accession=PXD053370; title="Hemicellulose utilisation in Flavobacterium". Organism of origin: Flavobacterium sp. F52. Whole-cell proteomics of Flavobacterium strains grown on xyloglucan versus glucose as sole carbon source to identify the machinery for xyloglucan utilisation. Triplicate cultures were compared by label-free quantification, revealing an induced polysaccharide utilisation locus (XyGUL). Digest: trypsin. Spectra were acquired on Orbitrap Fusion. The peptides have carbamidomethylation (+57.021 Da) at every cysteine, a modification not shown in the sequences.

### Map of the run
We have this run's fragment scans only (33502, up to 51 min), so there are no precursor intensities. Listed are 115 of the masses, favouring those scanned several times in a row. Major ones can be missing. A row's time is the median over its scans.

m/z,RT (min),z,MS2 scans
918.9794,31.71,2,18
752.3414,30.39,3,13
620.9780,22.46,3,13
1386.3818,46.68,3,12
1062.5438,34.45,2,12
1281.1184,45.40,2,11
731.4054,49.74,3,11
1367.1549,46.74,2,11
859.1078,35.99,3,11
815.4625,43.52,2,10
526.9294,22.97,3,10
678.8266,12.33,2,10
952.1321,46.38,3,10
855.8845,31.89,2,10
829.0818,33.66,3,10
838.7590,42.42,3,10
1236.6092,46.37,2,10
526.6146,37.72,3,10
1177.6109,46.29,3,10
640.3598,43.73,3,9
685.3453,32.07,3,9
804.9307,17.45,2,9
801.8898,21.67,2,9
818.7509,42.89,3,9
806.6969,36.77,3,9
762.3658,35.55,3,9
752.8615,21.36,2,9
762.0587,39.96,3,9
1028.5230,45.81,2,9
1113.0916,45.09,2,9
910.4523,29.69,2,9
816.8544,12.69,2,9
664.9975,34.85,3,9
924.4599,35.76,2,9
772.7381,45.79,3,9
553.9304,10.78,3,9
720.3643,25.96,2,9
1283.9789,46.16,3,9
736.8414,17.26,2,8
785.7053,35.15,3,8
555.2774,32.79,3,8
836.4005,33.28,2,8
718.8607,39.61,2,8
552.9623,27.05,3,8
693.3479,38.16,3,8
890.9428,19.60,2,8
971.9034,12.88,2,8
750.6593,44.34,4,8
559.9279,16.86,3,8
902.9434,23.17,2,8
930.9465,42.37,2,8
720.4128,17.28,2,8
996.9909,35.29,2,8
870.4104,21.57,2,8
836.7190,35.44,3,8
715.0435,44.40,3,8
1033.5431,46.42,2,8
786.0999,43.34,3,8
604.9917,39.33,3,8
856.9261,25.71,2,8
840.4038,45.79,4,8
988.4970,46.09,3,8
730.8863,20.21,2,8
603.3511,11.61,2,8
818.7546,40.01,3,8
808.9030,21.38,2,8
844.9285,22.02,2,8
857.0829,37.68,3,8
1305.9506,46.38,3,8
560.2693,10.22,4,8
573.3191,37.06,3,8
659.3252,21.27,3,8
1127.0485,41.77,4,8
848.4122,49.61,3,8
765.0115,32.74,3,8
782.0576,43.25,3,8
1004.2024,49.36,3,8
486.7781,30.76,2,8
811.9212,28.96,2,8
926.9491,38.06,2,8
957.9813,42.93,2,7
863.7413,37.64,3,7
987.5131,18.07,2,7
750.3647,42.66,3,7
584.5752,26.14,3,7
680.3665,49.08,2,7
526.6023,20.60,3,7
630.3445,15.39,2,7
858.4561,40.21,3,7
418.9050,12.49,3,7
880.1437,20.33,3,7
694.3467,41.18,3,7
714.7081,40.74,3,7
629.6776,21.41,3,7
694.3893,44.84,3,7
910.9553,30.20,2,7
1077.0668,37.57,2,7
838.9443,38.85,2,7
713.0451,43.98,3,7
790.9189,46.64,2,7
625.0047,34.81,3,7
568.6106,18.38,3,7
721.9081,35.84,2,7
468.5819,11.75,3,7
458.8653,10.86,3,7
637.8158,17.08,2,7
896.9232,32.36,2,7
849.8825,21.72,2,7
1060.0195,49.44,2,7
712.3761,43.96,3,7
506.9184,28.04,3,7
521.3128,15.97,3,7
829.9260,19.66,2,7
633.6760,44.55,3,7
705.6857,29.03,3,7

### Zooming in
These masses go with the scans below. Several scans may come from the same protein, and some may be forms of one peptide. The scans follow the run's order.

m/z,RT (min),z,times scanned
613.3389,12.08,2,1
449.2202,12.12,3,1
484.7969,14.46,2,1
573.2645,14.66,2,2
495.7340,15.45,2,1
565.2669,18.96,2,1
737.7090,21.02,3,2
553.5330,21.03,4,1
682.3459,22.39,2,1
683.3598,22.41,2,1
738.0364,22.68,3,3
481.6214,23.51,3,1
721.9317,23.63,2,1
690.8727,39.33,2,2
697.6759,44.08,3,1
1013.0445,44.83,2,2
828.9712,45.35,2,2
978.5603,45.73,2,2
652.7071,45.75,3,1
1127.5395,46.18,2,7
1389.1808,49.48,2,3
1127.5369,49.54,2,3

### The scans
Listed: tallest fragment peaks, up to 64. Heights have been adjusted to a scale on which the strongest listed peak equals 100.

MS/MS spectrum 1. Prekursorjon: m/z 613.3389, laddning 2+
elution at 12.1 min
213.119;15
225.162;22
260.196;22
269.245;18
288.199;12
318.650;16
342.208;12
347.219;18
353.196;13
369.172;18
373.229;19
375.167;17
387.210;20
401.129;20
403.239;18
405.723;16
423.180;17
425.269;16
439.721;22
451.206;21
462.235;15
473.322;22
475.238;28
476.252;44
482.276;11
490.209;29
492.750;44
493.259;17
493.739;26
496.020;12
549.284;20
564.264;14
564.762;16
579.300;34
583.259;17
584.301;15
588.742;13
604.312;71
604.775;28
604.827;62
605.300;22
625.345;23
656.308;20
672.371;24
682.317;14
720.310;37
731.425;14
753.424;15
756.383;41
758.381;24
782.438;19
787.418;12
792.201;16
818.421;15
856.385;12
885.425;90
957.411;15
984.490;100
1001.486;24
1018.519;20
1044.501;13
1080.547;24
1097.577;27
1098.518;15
Candidates:
#1 KIVEMAHAAGAK (confidence 99%)
Assigned peaks: b2-NH3 225.162; b9(2+) 476.252; y10(2+) 492.750; y11(2+) 549.284; b5-NH3 584.301; p-NH3(2+) 604.827; y7 625.345; b6 672.371; y8 756.383; y9 885.425; y10 984.490; y11-NH3 1080.547; y11 1097.577

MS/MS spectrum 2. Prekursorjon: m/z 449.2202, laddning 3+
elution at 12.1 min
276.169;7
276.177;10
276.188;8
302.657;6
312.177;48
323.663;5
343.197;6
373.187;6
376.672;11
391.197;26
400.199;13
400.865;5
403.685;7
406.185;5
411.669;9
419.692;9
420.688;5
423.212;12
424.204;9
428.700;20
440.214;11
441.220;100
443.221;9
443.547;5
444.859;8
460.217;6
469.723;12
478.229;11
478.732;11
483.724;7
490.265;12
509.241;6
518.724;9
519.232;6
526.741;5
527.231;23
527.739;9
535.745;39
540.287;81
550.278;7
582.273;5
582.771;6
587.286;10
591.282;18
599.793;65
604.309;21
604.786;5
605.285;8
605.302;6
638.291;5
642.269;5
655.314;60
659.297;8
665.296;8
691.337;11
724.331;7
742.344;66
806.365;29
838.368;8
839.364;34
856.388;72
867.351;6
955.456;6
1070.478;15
Candidates:
#1 FYKTDCSIPSK (confidence 40%)
#2 FYKTDSCIPSK (confidence 15%)
Source protein: Right handed beta helix domain-containing protein (FLACOL_01478, A0A2N9PAX1, Flavobacterium columnare), if the peptide is right
Assigned peaks for the first candidate: y10(3+) 400.199; y7(2+) 403.685; p-H2O(3+) 443.221; p-NH3(3+) 443.547; b4 540.287; y10-NH3(2+) 591.282; y10(2+) 599.793; b5-NH3 638.291; b5 655.314; y6 691.337; y7 806.365

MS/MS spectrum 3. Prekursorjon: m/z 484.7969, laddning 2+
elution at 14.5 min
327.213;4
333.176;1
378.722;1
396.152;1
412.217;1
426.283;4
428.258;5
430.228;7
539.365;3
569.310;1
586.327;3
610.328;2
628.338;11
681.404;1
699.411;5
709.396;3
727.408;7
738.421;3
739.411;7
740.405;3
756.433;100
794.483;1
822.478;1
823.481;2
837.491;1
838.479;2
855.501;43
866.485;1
Candidates:
#1 IVGLRPGEK (confidence 99%)
Source protein: UDP-N-acetyl-alpha-D-glucosamine C6 dehydratase (pglF, A0AAC9GI87, Flavobacterium anhuiense)
Assigned peaks: internal GLR 327.213; y3 333.176; y7(2+) 378.722; y4-H2O 412.217; internal VGLR 426.283; y8(2+) 428.258; y4 430.228; b5 539.365; y5 586.327; y6-H2O 681.404; y6 699.411; y7-H2O 738.421; y7-NH3 739.411; y7 756.433; a8 794.483; b8 822.478; y8-H2O 837.491; y8-NH3 838.479; y8 855.501

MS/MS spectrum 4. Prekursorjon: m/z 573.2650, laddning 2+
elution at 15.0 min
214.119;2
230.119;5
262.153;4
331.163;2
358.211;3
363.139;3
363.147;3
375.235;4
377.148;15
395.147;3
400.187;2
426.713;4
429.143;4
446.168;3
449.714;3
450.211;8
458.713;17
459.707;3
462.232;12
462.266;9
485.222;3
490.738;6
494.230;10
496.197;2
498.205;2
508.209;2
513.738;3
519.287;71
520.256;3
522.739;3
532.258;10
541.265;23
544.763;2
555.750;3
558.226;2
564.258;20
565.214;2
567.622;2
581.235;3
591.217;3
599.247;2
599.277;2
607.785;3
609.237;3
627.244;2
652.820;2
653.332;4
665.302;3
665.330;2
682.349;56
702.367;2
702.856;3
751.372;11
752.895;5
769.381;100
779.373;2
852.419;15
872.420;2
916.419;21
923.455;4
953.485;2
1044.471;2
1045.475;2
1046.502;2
Candidates:
#1 TGAM(ox)SYGSISR (confidence 99%)
Assigned peaks: y2 262.153; y3-NH3 358.211; y3 375.235; b4 377.148; y8-CH4SO(2+) 426.713; b5-H2O 446.168; y8-H2O(2+) 449.714; y8(2+) 458.713; y9-CH4SO(2+) 462.232; y4 462.266; y9-H2O(2+) 485.222; y9(2+) 494.230; y10-H2O(2+) 513.738; y5 519.287; y10(2+) 522.739; p-CH4SO(2+) 541.265; p-H2O(2+) 564.258; a6 599.247; b6-H2O 609.237; b6 627.244; y6-NH3 665.330; y6 682.349; y7-H2O 751.372; y7 769.381; y8-CH4SO 852.419; y8 916.419; y9-CH4SO 923.455; y10 1044.471; y10+i 1045.475

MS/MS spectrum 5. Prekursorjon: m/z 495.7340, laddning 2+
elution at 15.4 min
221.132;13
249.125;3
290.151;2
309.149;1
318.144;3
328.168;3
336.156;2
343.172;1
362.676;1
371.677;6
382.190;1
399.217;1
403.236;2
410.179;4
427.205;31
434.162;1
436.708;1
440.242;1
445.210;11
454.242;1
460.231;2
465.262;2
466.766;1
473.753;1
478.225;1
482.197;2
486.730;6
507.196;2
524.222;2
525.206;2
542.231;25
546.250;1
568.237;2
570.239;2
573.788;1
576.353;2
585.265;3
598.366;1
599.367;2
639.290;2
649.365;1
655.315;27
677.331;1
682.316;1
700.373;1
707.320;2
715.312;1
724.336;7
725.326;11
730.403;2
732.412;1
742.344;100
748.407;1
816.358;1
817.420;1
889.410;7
Candidates:
#1 TFSIDHDR (confidence 99%)
Source protein: Glycoside hydrolase (NU08_3728, A0A444VU06, Flavobacterium anhuiense)
Assigned peaks: a2 221.132; b2 249.125; b3-H2O 318.144; b3 336.156; y6-H2O(2+) 362.676; y6(2+) 371.677; y3-NH3 410.179; y3 427.205; y7(2+) 445.210; p-H2O(2+) 486.730; y4-H2O 524.222; y4-NH3 525.206; y4 542.231; b5-H2O 546.250; y5 655.315; y6-H2O 724.336; y6-NH3 725.326; y6 742.344; b7 816.358; y7 889.410

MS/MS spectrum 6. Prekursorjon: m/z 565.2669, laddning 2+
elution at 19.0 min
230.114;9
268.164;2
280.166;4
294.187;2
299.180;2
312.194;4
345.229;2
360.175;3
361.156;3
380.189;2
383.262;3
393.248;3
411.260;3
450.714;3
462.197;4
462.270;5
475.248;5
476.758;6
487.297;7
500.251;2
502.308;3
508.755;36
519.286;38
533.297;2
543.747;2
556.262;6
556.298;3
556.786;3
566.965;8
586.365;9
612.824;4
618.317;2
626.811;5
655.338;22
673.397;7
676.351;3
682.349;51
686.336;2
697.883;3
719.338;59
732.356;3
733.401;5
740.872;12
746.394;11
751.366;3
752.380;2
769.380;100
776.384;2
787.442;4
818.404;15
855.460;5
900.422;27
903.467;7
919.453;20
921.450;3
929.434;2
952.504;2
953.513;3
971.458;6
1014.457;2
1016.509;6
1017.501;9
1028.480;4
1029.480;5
Against scan 4, the neutral mass is about 16.00 Da lighter. The peaks in common include scan 4's y4, y5, y6 and y7. Moved by the same mass, divided by the ion's charge: that scan's b4 to 361.156, y8 to 900.422, y8(2+) to 450.714, y10 to 1028.480.
Candidates:
#1 TGAMSYGSISR (confidence 99%)
Assigned peaks: b3 230.114; b4 361.156; y8(2+) 450.714; y4 462.270; y5 519.286; p-H2O(2+) 556.262; y6 682.349; y7-H2O 751.366; y7 769.380; y8 900.422; y9 971.458; y10 1028.480; y10+i 1029.480
Probably mixed in: INDNSVAAGIR, charge 2, m/z 565.30; its peaks: y5 487.297; y6 586.365; y7 673.397; y8 787.442; y10 1016.509

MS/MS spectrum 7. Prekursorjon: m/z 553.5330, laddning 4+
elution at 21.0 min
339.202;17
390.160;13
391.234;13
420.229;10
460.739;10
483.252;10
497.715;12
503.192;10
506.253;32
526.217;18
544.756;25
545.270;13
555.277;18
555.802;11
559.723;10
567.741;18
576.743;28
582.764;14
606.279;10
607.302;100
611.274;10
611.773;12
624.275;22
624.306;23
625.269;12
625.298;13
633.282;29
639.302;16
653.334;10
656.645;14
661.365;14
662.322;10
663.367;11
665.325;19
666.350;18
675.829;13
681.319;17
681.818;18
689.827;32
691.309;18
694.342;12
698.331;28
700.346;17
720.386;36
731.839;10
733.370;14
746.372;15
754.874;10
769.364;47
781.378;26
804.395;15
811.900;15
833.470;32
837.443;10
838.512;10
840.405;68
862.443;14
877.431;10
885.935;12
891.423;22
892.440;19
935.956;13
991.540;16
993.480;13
Candidates:
#1 ILNTFNHENHGTLITSNSAK (confidence 99%)
Assigned peaks: internal TSNS 390.160; y5 506.253; y11-H2O(2+) 555.802; y6 607.302; y17(3+) 624.306; b11(2+) 639.302; y18(3+) 662.322; b18(3+) 665.325; b12-NH3(2+) 681.319; b12-NH3(2+)+i 681.818; b12(2+) 689.827; y7 720.386; b13(2+) 746.372; y14(2+) 754.874; y15(2+) 811.900; y8 833.470; y17(2+) 935.956; y10 991.540

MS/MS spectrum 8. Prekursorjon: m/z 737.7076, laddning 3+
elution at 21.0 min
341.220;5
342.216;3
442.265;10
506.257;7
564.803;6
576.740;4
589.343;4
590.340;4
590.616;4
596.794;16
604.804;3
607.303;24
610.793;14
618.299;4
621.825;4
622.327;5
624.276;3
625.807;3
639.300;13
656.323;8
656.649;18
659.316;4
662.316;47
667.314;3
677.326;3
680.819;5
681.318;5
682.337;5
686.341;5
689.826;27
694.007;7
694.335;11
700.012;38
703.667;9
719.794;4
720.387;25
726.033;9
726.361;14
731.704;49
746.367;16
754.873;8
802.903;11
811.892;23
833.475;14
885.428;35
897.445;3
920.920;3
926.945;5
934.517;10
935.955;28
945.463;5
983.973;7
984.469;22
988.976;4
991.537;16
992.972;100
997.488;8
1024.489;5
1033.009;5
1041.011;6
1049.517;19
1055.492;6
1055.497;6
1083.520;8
The same neutral mass as scan 7, at another charge and at about the same time. Shared peaks include scan 7's y6, y7, y8, y10, y14(2+), y15(2+), y17(2+) and y18(3+).
Candidates:
#1 ILNTFNHENHGTLITSNSAK (confidence 99%)
Assigned peaks: b3 341.220; b4 442.265; y5 506.257; y11(2+) 564.803; y6 607.303; b10(2+) 610.793; y12(2+) 621.825; y12(2+)+i 622.327; b11(2+) 639.300; y18(3+) 662.316; b12-H2O(2+) 680.819; b12-NH3(2+) 681.318; y13(2+) 686.341; b12(2+) 689.826; y19(3+) 700.012; y7 720.387; p-H2O(3+) 731.704; b13(2+) 746.367; y14(2+) 754.873; b14(2+) 802.903; y15(2+) 811.892; y8 833.475; y16(2+) 885.428; y17-H2O(2+) 926.945; y9 934.517; y17(2+) 935.955; b17-NH3(2+) 945.463; y18-H2O(2+) 983.973; y18-NH3(2+) 984.469; b18-NH3(2+) 988.976; y10 991.537; y18(2+) 992.972; b18(2+) 997.488; b19-NH3(2+) 1024.489; b19(2+) 1033.009; y19-NH3(2+) 1041.011; y19(2+) 1049.517; b9 1083.520

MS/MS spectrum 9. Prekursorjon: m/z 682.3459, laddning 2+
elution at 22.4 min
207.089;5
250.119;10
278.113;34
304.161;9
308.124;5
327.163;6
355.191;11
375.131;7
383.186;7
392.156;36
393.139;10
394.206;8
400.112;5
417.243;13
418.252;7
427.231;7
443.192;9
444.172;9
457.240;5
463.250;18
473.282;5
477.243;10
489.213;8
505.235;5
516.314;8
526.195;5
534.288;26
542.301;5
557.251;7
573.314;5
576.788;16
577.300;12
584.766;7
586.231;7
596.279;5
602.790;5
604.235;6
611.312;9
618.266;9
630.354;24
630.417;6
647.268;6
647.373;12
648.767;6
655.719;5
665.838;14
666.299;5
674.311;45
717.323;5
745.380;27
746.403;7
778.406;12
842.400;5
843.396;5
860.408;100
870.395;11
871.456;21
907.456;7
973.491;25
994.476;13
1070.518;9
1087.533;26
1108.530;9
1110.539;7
Candidates:
#1 AALNSEMIASQTK (confidence 99%)
Assigned peaks: b5 457.240; y4 463.250; y5 534.288; y11(2+) 611.312; y6 647.373; b7 717.323; y7 778.406; y8 907.456; y10 1108.530
Probably mixed in: YNNIDDNVIER, charge 2, m/z 682.82; its peaks: b2 278.113; y2 304.161; b3 392.156; y3 417.243; y4 516.314; y5 630.354; y6 745.380; y7 860.408; y8 973.491; y9 1087.533

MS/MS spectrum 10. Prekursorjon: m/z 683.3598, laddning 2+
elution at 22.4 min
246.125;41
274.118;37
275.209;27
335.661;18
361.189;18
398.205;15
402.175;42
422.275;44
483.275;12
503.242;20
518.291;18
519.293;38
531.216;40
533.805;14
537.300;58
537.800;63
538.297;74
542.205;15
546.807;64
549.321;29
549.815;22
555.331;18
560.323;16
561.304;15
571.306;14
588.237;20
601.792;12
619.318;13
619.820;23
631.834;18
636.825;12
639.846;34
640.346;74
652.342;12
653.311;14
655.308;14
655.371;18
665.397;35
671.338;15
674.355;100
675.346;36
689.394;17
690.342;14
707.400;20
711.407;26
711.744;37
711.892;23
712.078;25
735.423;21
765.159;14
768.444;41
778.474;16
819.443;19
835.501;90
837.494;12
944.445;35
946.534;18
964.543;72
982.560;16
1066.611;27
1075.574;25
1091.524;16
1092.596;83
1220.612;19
Candidates:
#1 SWQEGLKDFKK (confidence 99%)
Assigned peaks: a2 246.125; b2 274.118; y2 275.209; b3 402.175; y3 422.275; y4-H2O 519.293; b4 531.216; y4 537.300; y9-H2O(2+) 537.800; y9-NH3(2+) 538.297; y9(2+) 546.807; b5 588.237; b10-NH3(2+) 601.792; y10(2+) 639.846; y5 665.397; p-H2O(2+) 674.355; y6 778.474; y7 835.501; b8 944.445; y8-H2O 946.534; y8 964.543; y9-NH3 1075.574; b9 1091.524; y9 1092.596

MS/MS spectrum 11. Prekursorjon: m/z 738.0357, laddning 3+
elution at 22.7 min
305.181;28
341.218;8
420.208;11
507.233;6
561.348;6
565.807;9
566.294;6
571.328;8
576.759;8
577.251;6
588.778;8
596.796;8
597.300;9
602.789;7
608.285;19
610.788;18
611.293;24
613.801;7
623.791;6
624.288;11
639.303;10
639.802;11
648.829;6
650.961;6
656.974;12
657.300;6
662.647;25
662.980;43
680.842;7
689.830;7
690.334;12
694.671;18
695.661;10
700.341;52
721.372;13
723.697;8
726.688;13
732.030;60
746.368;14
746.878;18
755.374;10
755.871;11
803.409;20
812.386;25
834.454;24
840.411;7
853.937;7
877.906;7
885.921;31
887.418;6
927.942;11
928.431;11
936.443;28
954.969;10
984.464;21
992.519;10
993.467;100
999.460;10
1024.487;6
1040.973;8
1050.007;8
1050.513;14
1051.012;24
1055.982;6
Compared with scan 7, this peptide measures about 0.98 Da heavier. Recurring here: that scan's b11(2+), b12(2+) and b13(2+). Moved by the same mass, divided by the ion's charge: scan 7's y6 to 608.285, y7 to 721.372, y8 to 834.454, y10 to 992.519, y15(2+) to 812.386.
Candidates:
#1 ILNTFNHENHGTLITSN(deam)SAK (confidence 98%)
Assigned peaks: y3 305.181; b3 341.218; y4 420.208; b5-H2O 571.328; y6 608.285; b10(2+) 610.788; b10(2+)+i 611.293; y12-NH3(2+) 613.801; b11(2+) 639.303; b11(2+)+i 639.802; y18(3+) 662.647; y18(3+)+i 662.980; b12(2+) 689.830; y19(3+) 700.341; y7 721.372; p-H2O(3+) 732.030; b13(2+) 746.368; y15(2+) 812.386; y8 834.454; y16(2+) 885.921; y17(2+) 936.443; y18-H2O(2+) 984.464; y10 992.519; y18(2+) 993.467; b19-H2O(2+) 1024.487; y19(2+) 1050.007; y19(2+)+i 1050.513; y19(2+)+2i 1051.012

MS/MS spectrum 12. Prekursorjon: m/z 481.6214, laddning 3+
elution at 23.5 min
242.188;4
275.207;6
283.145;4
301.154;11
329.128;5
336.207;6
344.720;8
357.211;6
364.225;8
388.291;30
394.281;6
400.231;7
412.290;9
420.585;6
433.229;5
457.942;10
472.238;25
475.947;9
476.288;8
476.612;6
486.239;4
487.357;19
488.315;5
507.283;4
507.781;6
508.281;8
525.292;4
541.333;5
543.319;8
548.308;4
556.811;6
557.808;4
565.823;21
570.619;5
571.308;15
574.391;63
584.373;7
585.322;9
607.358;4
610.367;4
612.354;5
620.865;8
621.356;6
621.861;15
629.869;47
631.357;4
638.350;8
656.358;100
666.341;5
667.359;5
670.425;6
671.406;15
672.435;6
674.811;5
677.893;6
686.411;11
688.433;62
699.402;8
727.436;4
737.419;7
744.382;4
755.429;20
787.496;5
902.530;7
Candidates:
#1 ALKVEDVNSVLKK (confidence 99%)
Assigned peaks: y2 275.207; y6-NH3(2+) 336.207; y6(2+) 344.720; internal KVE 357.211; y3 388.291; b4-H2O 394.281; b4 412.290; y12(3+) 457.942; internal KVED 472.238; p-NH3(3+) 475.947; y4 487.357; y9-H2O(2+) 507.283; b5 541.333; y10(2+) 565.823; y5 574.391; y11-H2O(2+) 620.865; y11-NH3(2+) 621.356; y11(2+) 629.869; b6-H2O 638.350; b6 656.358; y6-H2O 670.425; y6-NH3 671.406; y12-NH3(2+) 677.893; y12(2+) 686.411; y6 688.433; a7 727.436; b7-H2O 737.419; b7 755.429; y7 787.496; y8 902.530

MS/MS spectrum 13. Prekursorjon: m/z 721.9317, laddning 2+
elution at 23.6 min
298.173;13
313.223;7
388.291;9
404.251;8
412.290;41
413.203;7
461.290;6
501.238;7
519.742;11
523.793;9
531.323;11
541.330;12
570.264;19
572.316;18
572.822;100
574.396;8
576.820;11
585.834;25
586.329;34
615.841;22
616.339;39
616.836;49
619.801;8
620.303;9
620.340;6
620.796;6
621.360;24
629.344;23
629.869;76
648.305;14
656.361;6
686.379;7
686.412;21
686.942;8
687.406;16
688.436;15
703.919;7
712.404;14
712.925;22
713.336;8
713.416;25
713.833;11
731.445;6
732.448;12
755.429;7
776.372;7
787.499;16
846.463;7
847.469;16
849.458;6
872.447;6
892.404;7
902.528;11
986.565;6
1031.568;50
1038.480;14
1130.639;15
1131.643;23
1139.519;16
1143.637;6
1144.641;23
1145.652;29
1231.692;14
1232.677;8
Same neutral mass as scan 12, in a different charge state and at about the same time. Recurring here: that scan's b7, y3, y5, y6, y7, y8, y11(2+) and y12(2+).
Candidates:
#1 ALKVEDVNSVLKK (confidence 99%)
Assigned peaks: b3 313.223; y3 388.291; b4 412.290; b5 541.330; y5 574.396; y11-NH3(2+) 621.360; y11(2+) 629.869; b6 656.361; y12(2+) 686.412; y6 688.436; p-H2O(2+) 712.925; p-NH3(2+) 713.416; b7 755.429; y7 787.499; y8 902.528; y9 1031.568; y10 1130.639

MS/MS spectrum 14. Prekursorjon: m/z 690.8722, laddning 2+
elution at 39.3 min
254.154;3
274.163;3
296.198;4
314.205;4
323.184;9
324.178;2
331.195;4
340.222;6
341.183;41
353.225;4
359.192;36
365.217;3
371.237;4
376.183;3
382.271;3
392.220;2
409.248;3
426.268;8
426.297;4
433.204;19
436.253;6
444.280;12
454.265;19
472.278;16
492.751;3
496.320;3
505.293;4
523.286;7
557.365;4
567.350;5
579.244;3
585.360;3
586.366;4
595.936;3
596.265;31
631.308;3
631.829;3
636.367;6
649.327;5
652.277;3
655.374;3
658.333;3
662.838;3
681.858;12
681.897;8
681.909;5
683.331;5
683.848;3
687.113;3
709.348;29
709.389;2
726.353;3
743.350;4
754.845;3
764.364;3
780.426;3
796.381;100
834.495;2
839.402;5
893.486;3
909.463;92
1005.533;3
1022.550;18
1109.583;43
Candidates:
#1 TGLSIISLYGDNK (confidence 99%)
Assigned peaks: b3-H2O 254.154; internal LSI-H2O 296.198; internal LSI 314.205; a4 331.195; b4-H2O 341.183; b4 359.192; y3 376.183; y4 433.204; a5 444.280; b5-H2O 454.265; b5 472.278; a6 557.365; b6-H2O 567.350; y5-NH3 579.244; b6 585.360; y5 596.265; y12-NH3(2+) 631.829; p-H2O(2+) 681.858; y6 709.348; y7 796.381; y8 909.463; y9-NH3 1005.533; y9 1022.550; y10 1109.583

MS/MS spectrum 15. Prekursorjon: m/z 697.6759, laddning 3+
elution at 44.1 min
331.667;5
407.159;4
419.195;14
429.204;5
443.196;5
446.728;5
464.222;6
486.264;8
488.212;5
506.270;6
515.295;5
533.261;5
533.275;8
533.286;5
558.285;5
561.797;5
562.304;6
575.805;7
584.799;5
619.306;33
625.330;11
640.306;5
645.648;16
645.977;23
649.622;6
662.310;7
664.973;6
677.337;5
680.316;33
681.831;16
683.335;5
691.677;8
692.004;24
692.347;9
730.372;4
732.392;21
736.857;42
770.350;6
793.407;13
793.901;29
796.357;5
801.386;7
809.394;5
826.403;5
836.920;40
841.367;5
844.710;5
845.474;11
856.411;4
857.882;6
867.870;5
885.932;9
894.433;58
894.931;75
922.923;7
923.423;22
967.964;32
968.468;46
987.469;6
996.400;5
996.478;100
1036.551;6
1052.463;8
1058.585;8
Candidates:
#1 VGFDSIIGHLEGGFEAWEK (confidence 99%)
Assigned peaks: y5(2+) 331.667; internal GFDS 407.159; b4 419.195; b5-H2O 488.212; y4 533.275; b11-H2O(2+) 575.805; b11(2+) 584.799; b6 619.306; y17(3+) 645.648; y17(3+)+i 645.977; y5 662.310; y12(2+) 680.316; p-H2O(3+) 691.677; p-NH3(3+) 692.004; b7 732.392; y13(2+) 736.857; y14(2+) 793.407; y6 809.394; y15(2+) 836.920; y16-NH3(2+) 885.932; y16(2+) 894.433; y16(2+)+i 894.931; y8 923.423; y17(2+) 967.964; y17(2+)+i 968.468; y18-H2O(2+) 987.469; y18(2+) 996.478; y9 1052.463

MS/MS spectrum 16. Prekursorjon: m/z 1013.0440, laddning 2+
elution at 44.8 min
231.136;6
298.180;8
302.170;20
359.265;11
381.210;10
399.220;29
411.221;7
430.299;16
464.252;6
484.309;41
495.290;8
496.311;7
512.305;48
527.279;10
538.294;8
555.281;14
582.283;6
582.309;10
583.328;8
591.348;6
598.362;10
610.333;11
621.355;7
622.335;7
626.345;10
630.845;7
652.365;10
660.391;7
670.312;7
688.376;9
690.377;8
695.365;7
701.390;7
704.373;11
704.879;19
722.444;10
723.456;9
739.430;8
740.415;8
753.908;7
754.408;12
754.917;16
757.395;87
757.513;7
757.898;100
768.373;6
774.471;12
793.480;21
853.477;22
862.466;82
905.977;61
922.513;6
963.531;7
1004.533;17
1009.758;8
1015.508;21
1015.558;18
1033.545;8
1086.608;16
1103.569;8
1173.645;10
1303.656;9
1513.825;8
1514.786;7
Candidates:
#1 TLSPIPLAEAASWDLEAIK (confidence 90%)
Source protein: beta-glucosidase (NU08_4549, A0A444VS18, Flavobacterium anhuiense)
Assigned peaks: b3 302.170; b4-H2O 381.210; b4 399.220; internal PLAE 411.221; a5 484.309; b5 512.305; b6-H2O 591.348; internal PIPLAE 621.355; y6 688.376; b7 722.444; y14(2+) 757.395; y14(2+)+i 757.898; b8 793.480; y16(2+) 862.466; y17(2+) 905.977; b9 922.513; p-NH3(2+) 1004.533; y9-NH3 1015.508; y10 1103.569; y12 1303.656
Probably mixed in: VALQDVINPLTNEVMVQSGQQITEAIVK, charge 3, m/z 1013.21; its peaks: y3 359.265; y4 430.299; b5 527.279; b6 626.345; y6 660.391; b7 739.430; b8 853.477; y10 1086.608; y11 1173.645

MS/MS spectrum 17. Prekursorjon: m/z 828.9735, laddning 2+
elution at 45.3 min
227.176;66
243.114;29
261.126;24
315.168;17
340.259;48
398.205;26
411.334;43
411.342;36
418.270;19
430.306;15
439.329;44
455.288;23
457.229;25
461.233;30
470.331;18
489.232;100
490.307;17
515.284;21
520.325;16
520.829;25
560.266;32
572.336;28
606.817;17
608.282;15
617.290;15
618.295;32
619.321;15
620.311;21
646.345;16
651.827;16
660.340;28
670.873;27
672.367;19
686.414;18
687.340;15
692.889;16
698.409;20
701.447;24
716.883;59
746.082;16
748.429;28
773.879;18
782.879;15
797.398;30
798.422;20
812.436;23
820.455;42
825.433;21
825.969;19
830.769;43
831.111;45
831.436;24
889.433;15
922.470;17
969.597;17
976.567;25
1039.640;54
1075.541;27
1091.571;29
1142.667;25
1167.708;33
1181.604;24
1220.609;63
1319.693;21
Candidates:
#1 VTVNTPWELFPLIK (confidence 55%)
Source protein: Predicted dehydrogenase (SAMN02927916_4078, A0ABY0M1P5, Flavobacterium anhuiense), if the peptide is right
Assigned peaks: y4 470.331; b5 515.284; y11-NH3(2+) 670.873; b7 798.422; p-NH3(2+) 820.455; y9 1142.667
Probably mixed in: ILLVEDDLNFGAVLK, charge 2, m/z 829.97; its peaks: b2 227.176; b3 340.259; b4 439.329; y10 1091.571; y11 1220.609; y12 1319.693

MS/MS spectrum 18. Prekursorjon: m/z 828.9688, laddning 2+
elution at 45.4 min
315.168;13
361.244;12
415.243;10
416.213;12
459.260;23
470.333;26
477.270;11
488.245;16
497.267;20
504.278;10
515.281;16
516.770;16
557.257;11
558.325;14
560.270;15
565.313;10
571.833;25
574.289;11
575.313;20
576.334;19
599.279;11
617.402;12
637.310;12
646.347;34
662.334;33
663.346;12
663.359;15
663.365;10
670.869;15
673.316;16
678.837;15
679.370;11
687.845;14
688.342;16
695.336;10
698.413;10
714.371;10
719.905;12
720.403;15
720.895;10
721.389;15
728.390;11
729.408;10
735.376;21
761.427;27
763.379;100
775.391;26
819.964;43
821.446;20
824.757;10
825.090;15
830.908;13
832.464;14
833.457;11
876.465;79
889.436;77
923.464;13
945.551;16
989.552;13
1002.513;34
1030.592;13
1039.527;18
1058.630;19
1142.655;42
Candidates:
#1 VTVNTPWELFPLIK (confidence 90%)
Source protein: Predicted dehydrogenase (SAMN02927916_4078, A0ABY0M1P5, Flavobacterium anhuiense)
Assigned peaks: y4 470.333; b5-H2O 497.267; b5 515.281; y9(2+) 571.833; y5 617.402; y11-NH3(2+) 670.869; y11(2+) 679.370; y12-H2O(2+) 719.905; y12-NH3(2+) 720.403; p-H2O(2+) 819.964; y9 1142.655
Probably mixed in: YIVTVSTGATGVADYLLTADDITK, charge 3, m/z 829.77; its peaks: y3 361.244; b4 477.270; b5 576.334; y6 662.334; b6 663.365; y7 763.379; y8 876.465; y9 989.552

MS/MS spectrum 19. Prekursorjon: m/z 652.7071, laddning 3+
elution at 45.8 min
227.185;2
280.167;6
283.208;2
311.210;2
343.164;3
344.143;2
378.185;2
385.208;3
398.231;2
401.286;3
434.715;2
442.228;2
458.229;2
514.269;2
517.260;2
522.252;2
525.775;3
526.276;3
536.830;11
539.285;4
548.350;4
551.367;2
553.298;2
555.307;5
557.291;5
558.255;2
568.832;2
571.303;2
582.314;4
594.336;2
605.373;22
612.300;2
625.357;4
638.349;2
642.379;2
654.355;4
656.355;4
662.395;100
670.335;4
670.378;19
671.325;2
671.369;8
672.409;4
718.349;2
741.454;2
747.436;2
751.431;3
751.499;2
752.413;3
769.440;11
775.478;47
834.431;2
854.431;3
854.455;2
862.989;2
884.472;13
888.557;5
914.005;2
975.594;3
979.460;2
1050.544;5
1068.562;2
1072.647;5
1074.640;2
Candidates:
#1 ITIENVVDPSIIGGFILR (confidence 99%)
Assigned peaks: y3 401.286; internal ENVV 442.228; y10(2+) 536.830; y4 548.350; b5-H2O 553.298; b5 571.303; y11(2+) 594.336; y5 605.373; a6 642.379; y6 662.395; b6 670.378; b7-H2O 751.431; b7-NH3 752.413; b7 769.440; y7 775.478; y16-NH3(2+) 862.989; b8 884.472; y8 888.557; y9 975.594; b10-H2O 1050.544; b10 1068.562; y10 1072.647

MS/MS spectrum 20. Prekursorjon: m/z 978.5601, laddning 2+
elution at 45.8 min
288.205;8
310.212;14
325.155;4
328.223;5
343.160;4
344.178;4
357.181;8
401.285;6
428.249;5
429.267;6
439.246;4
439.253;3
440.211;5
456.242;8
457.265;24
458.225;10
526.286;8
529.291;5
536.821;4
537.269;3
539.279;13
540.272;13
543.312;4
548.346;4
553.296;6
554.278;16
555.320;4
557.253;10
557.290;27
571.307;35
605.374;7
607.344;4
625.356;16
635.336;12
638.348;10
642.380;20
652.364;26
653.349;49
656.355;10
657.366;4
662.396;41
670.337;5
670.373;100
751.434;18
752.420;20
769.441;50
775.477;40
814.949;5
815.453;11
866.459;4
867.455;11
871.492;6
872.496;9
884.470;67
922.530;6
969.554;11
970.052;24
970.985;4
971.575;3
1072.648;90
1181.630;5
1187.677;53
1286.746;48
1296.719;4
The same neutral mass as scan 19, in a different charge state and at about the same time. Recurring here: that scan's b8, y3, y4, y5, y6, y7, y10 and y10(2+).
Candidates:
#1 ITIENVVDPSIIGGFILR (confidence 99%)
Assigned peaks: y2 288.205; b3-H2O 310.212; b3 328.223; internal ENV 343.160; internal TIE 344.178; y3 401.285; a4 429.267; b4-H2O 439.253; internal IENV 456.242; b4 457.265; internal TIEN 458.225; y10(2+) 536.821; a5 543.312; y4 548.346; b5-H2O 553.296; b5-NH3 554.278; b5 571.307; y5 605.374; a6 642.380; b6-H2O 652.364; b6-NH3 653.349; y6 662.396; b6 670.373; b7-H2O 751.434; b7-NH3 752.420; b7 769.441; y7 775.477; y15(2+) 814.949; b8-H2O 866.459; b8-NH3 867.455; y16(2+) 871.492; b8 884.470; p-H2O(2+) 969.554; p-NH3(2+) 970.052; y10 1072.648; b11 1181.630; y11 1187.677; y12 1286.746

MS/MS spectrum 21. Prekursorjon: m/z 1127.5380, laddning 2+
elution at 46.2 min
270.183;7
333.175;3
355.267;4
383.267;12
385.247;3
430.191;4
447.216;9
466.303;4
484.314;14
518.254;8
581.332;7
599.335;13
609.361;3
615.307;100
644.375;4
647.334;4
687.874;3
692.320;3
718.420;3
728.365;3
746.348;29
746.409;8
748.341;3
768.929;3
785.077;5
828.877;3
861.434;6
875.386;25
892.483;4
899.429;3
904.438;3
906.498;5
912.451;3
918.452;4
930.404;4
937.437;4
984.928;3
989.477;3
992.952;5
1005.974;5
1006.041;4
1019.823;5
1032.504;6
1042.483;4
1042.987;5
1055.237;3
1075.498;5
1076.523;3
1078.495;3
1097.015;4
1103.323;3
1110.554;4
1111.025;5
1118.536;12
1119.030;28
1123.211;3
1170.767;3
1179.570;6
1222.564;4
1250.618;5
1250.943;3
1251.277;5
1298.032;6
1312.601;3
Candidates:
#1 VAVLTDFDGNFSIEMPANADK (confidence 99%)
Assigned peaks: b3 270.183; y3 333.175; a4 355.267; b4 383.267; y4-NH3 430.191; y4 447.216; b5-H2O 466.303; b5 484.314; y5 518.254; b6-H2O 581.332; b6 599.335; y6 615.307; y7 746.348; b7 746.409; b8 861.434; y8 875.386; b9 918.452; y18(2+) 992.952; b10 1032.504; y19(2+) 1042.483; y19(2+)+i 1042.987; y10 1075.498; p-H2O(2+) 1118.536; p-NH3(2+) 1119.030; b11 1179.570; y11 1222.564

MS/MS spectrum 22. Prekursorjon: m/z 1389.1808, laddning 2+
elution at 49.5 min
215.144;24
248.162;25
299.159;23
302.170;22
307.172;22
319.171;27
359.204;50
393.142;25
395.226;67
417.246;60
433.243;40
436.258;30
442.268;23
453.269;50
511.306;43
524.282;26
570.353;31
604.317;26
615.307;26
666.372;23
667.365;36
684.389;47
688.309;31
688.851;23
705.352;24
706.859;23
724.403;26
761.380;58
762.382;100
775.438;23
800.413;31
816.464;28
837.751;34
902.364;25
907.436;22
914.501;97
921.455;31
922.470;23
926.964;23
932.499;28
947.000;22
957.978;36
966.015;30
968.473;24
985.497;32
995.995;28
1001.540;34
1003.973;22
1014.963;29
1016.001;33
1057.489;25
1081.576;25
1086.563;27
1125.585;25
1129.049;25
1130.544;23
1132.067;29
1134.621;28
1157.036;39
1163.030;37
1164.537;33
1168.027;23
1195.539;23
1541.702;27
Candidates: unassigned
Seems to contain ions of: TILENIMVSYAGGDSFGFLGGDVNATK, charge 2, m/z 1388.68; its peaks: y2 248.162; y4 433.243; b6 684.389; y8 761.380; b8 914.501; b9 1001.540

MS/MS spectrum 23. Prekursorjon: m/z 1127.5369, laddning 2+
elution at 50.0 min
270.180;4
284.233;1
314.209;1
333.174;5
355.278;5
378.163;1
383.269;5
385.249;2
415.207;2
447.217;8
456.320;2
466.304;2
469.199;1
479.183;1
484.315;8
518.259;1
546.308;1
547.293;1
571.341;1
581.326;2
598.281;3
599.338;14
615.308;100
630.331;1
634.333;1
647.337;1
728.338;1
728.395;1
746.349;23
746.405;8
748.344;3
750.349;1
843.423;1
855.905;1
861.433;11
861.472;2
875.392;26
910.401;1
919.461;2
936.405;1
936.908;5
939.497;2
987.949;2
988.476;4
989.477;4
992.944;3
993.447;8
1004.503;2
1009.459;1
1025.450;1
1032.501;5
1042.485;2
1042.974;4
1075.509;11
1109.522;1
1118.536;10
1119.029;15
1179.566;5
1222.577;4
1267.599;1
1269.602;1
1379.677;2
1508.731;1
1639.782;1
The same precursor as scan 21, but 4 min later. The peaks in common include scan 21's y5, y6, y7, y8, y10, y11, y18(2+) and y19(2+).
Candidates:
#1 VAVLTDFDGNFSIEMPANADK (confidence 99%)
Assigned peaks: b3 270.180; internal VLT 314.209; y3 333.174; b4 383.269; y4 447.217; a5 456.320; b5-H2O 466.304; b5 484.315; y5 518.259; a6 571.341; b6-H2O 581.326; y6-NH3 598.281; b6 599.338; y6 615.308; y7-H2O 728.338; b7-H2O 728.395; y7 746.349; b7 746.405; b8-H2O 843.423; b8 861.433; y8 875.392; y17(2+) 936.405; y9 988.476; y9+i 989.477; y18(2+) 992.944; a10 1004.503; b10 1032.501; y19(2+) 1042.485; y10 1075.509; p-H2O(2+) 1118.536; p-NH3(2+) 1119.029; b11 1179.566; y11 1222.577; b13 1379.677; b14 1508.731; b15 1639.782

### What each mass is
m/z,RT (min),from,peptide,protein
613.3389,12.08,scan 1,KIVEMAHAAGAK,-
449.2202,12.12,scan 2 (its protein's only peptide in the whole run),FYKTDCSIPSK (only a guess),"Right handed beta helix domain-containing protein (A0A2N9PAX1), if the peptide is right (rests on one peptide)"
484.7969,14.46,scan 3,IVGLRPGEK,pglF
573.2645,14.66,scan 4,TGAM(ox)SYGSISR,-
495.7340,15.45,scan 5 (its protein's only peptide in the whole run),TFSIDHDR,Glycoside hydrolase (A0A444VU06) (rests on one peptide)
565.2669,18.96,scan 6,TGAMSYGSISR,-
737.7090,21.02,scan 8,ILNTFNHENHGTLITSNSAK,-
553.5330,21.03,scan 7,ILNTFNHENHGTLITSNSAK,-
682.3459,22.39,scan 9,AALNSEMIASQTK,-
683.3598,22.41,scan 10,SWQEGLKDFKK,-
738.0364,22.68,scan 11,ILNTFNHENHGTLITSN(deam)SAK,-
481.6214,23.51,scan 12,ALKVEDVNSVLKK,-
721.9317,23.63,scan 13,ALKVEDVNSVLKK,-
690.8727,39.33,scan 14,TGLSIISLYGDNK,-
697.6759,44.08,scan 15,VGFDSIIGHLEGGFEAWEK,-
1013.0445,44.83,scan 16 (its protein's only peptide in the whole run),TLSPIPLAEAASWDLEAIK,beta-glucosidase (A0A444VS18) (rests on one peptide)
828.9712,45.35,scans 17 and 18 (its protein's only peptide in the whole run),VTVNTPWELFPLIK,Predicted dehydrogenase (A0ABY0M1P5) (rests on one peptide)
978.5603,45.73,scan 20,ITIENVVDPSIIGGFILR,-
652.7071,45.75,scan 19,ITIENVVDPSIIGGFILR,-
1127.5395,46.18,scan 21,VAVLTDFDGNFSIEMPANADK,-
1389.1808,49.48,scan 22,unlabelled,-
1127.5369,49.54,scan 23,VAVLTDFDGNFSIEMPANADK,-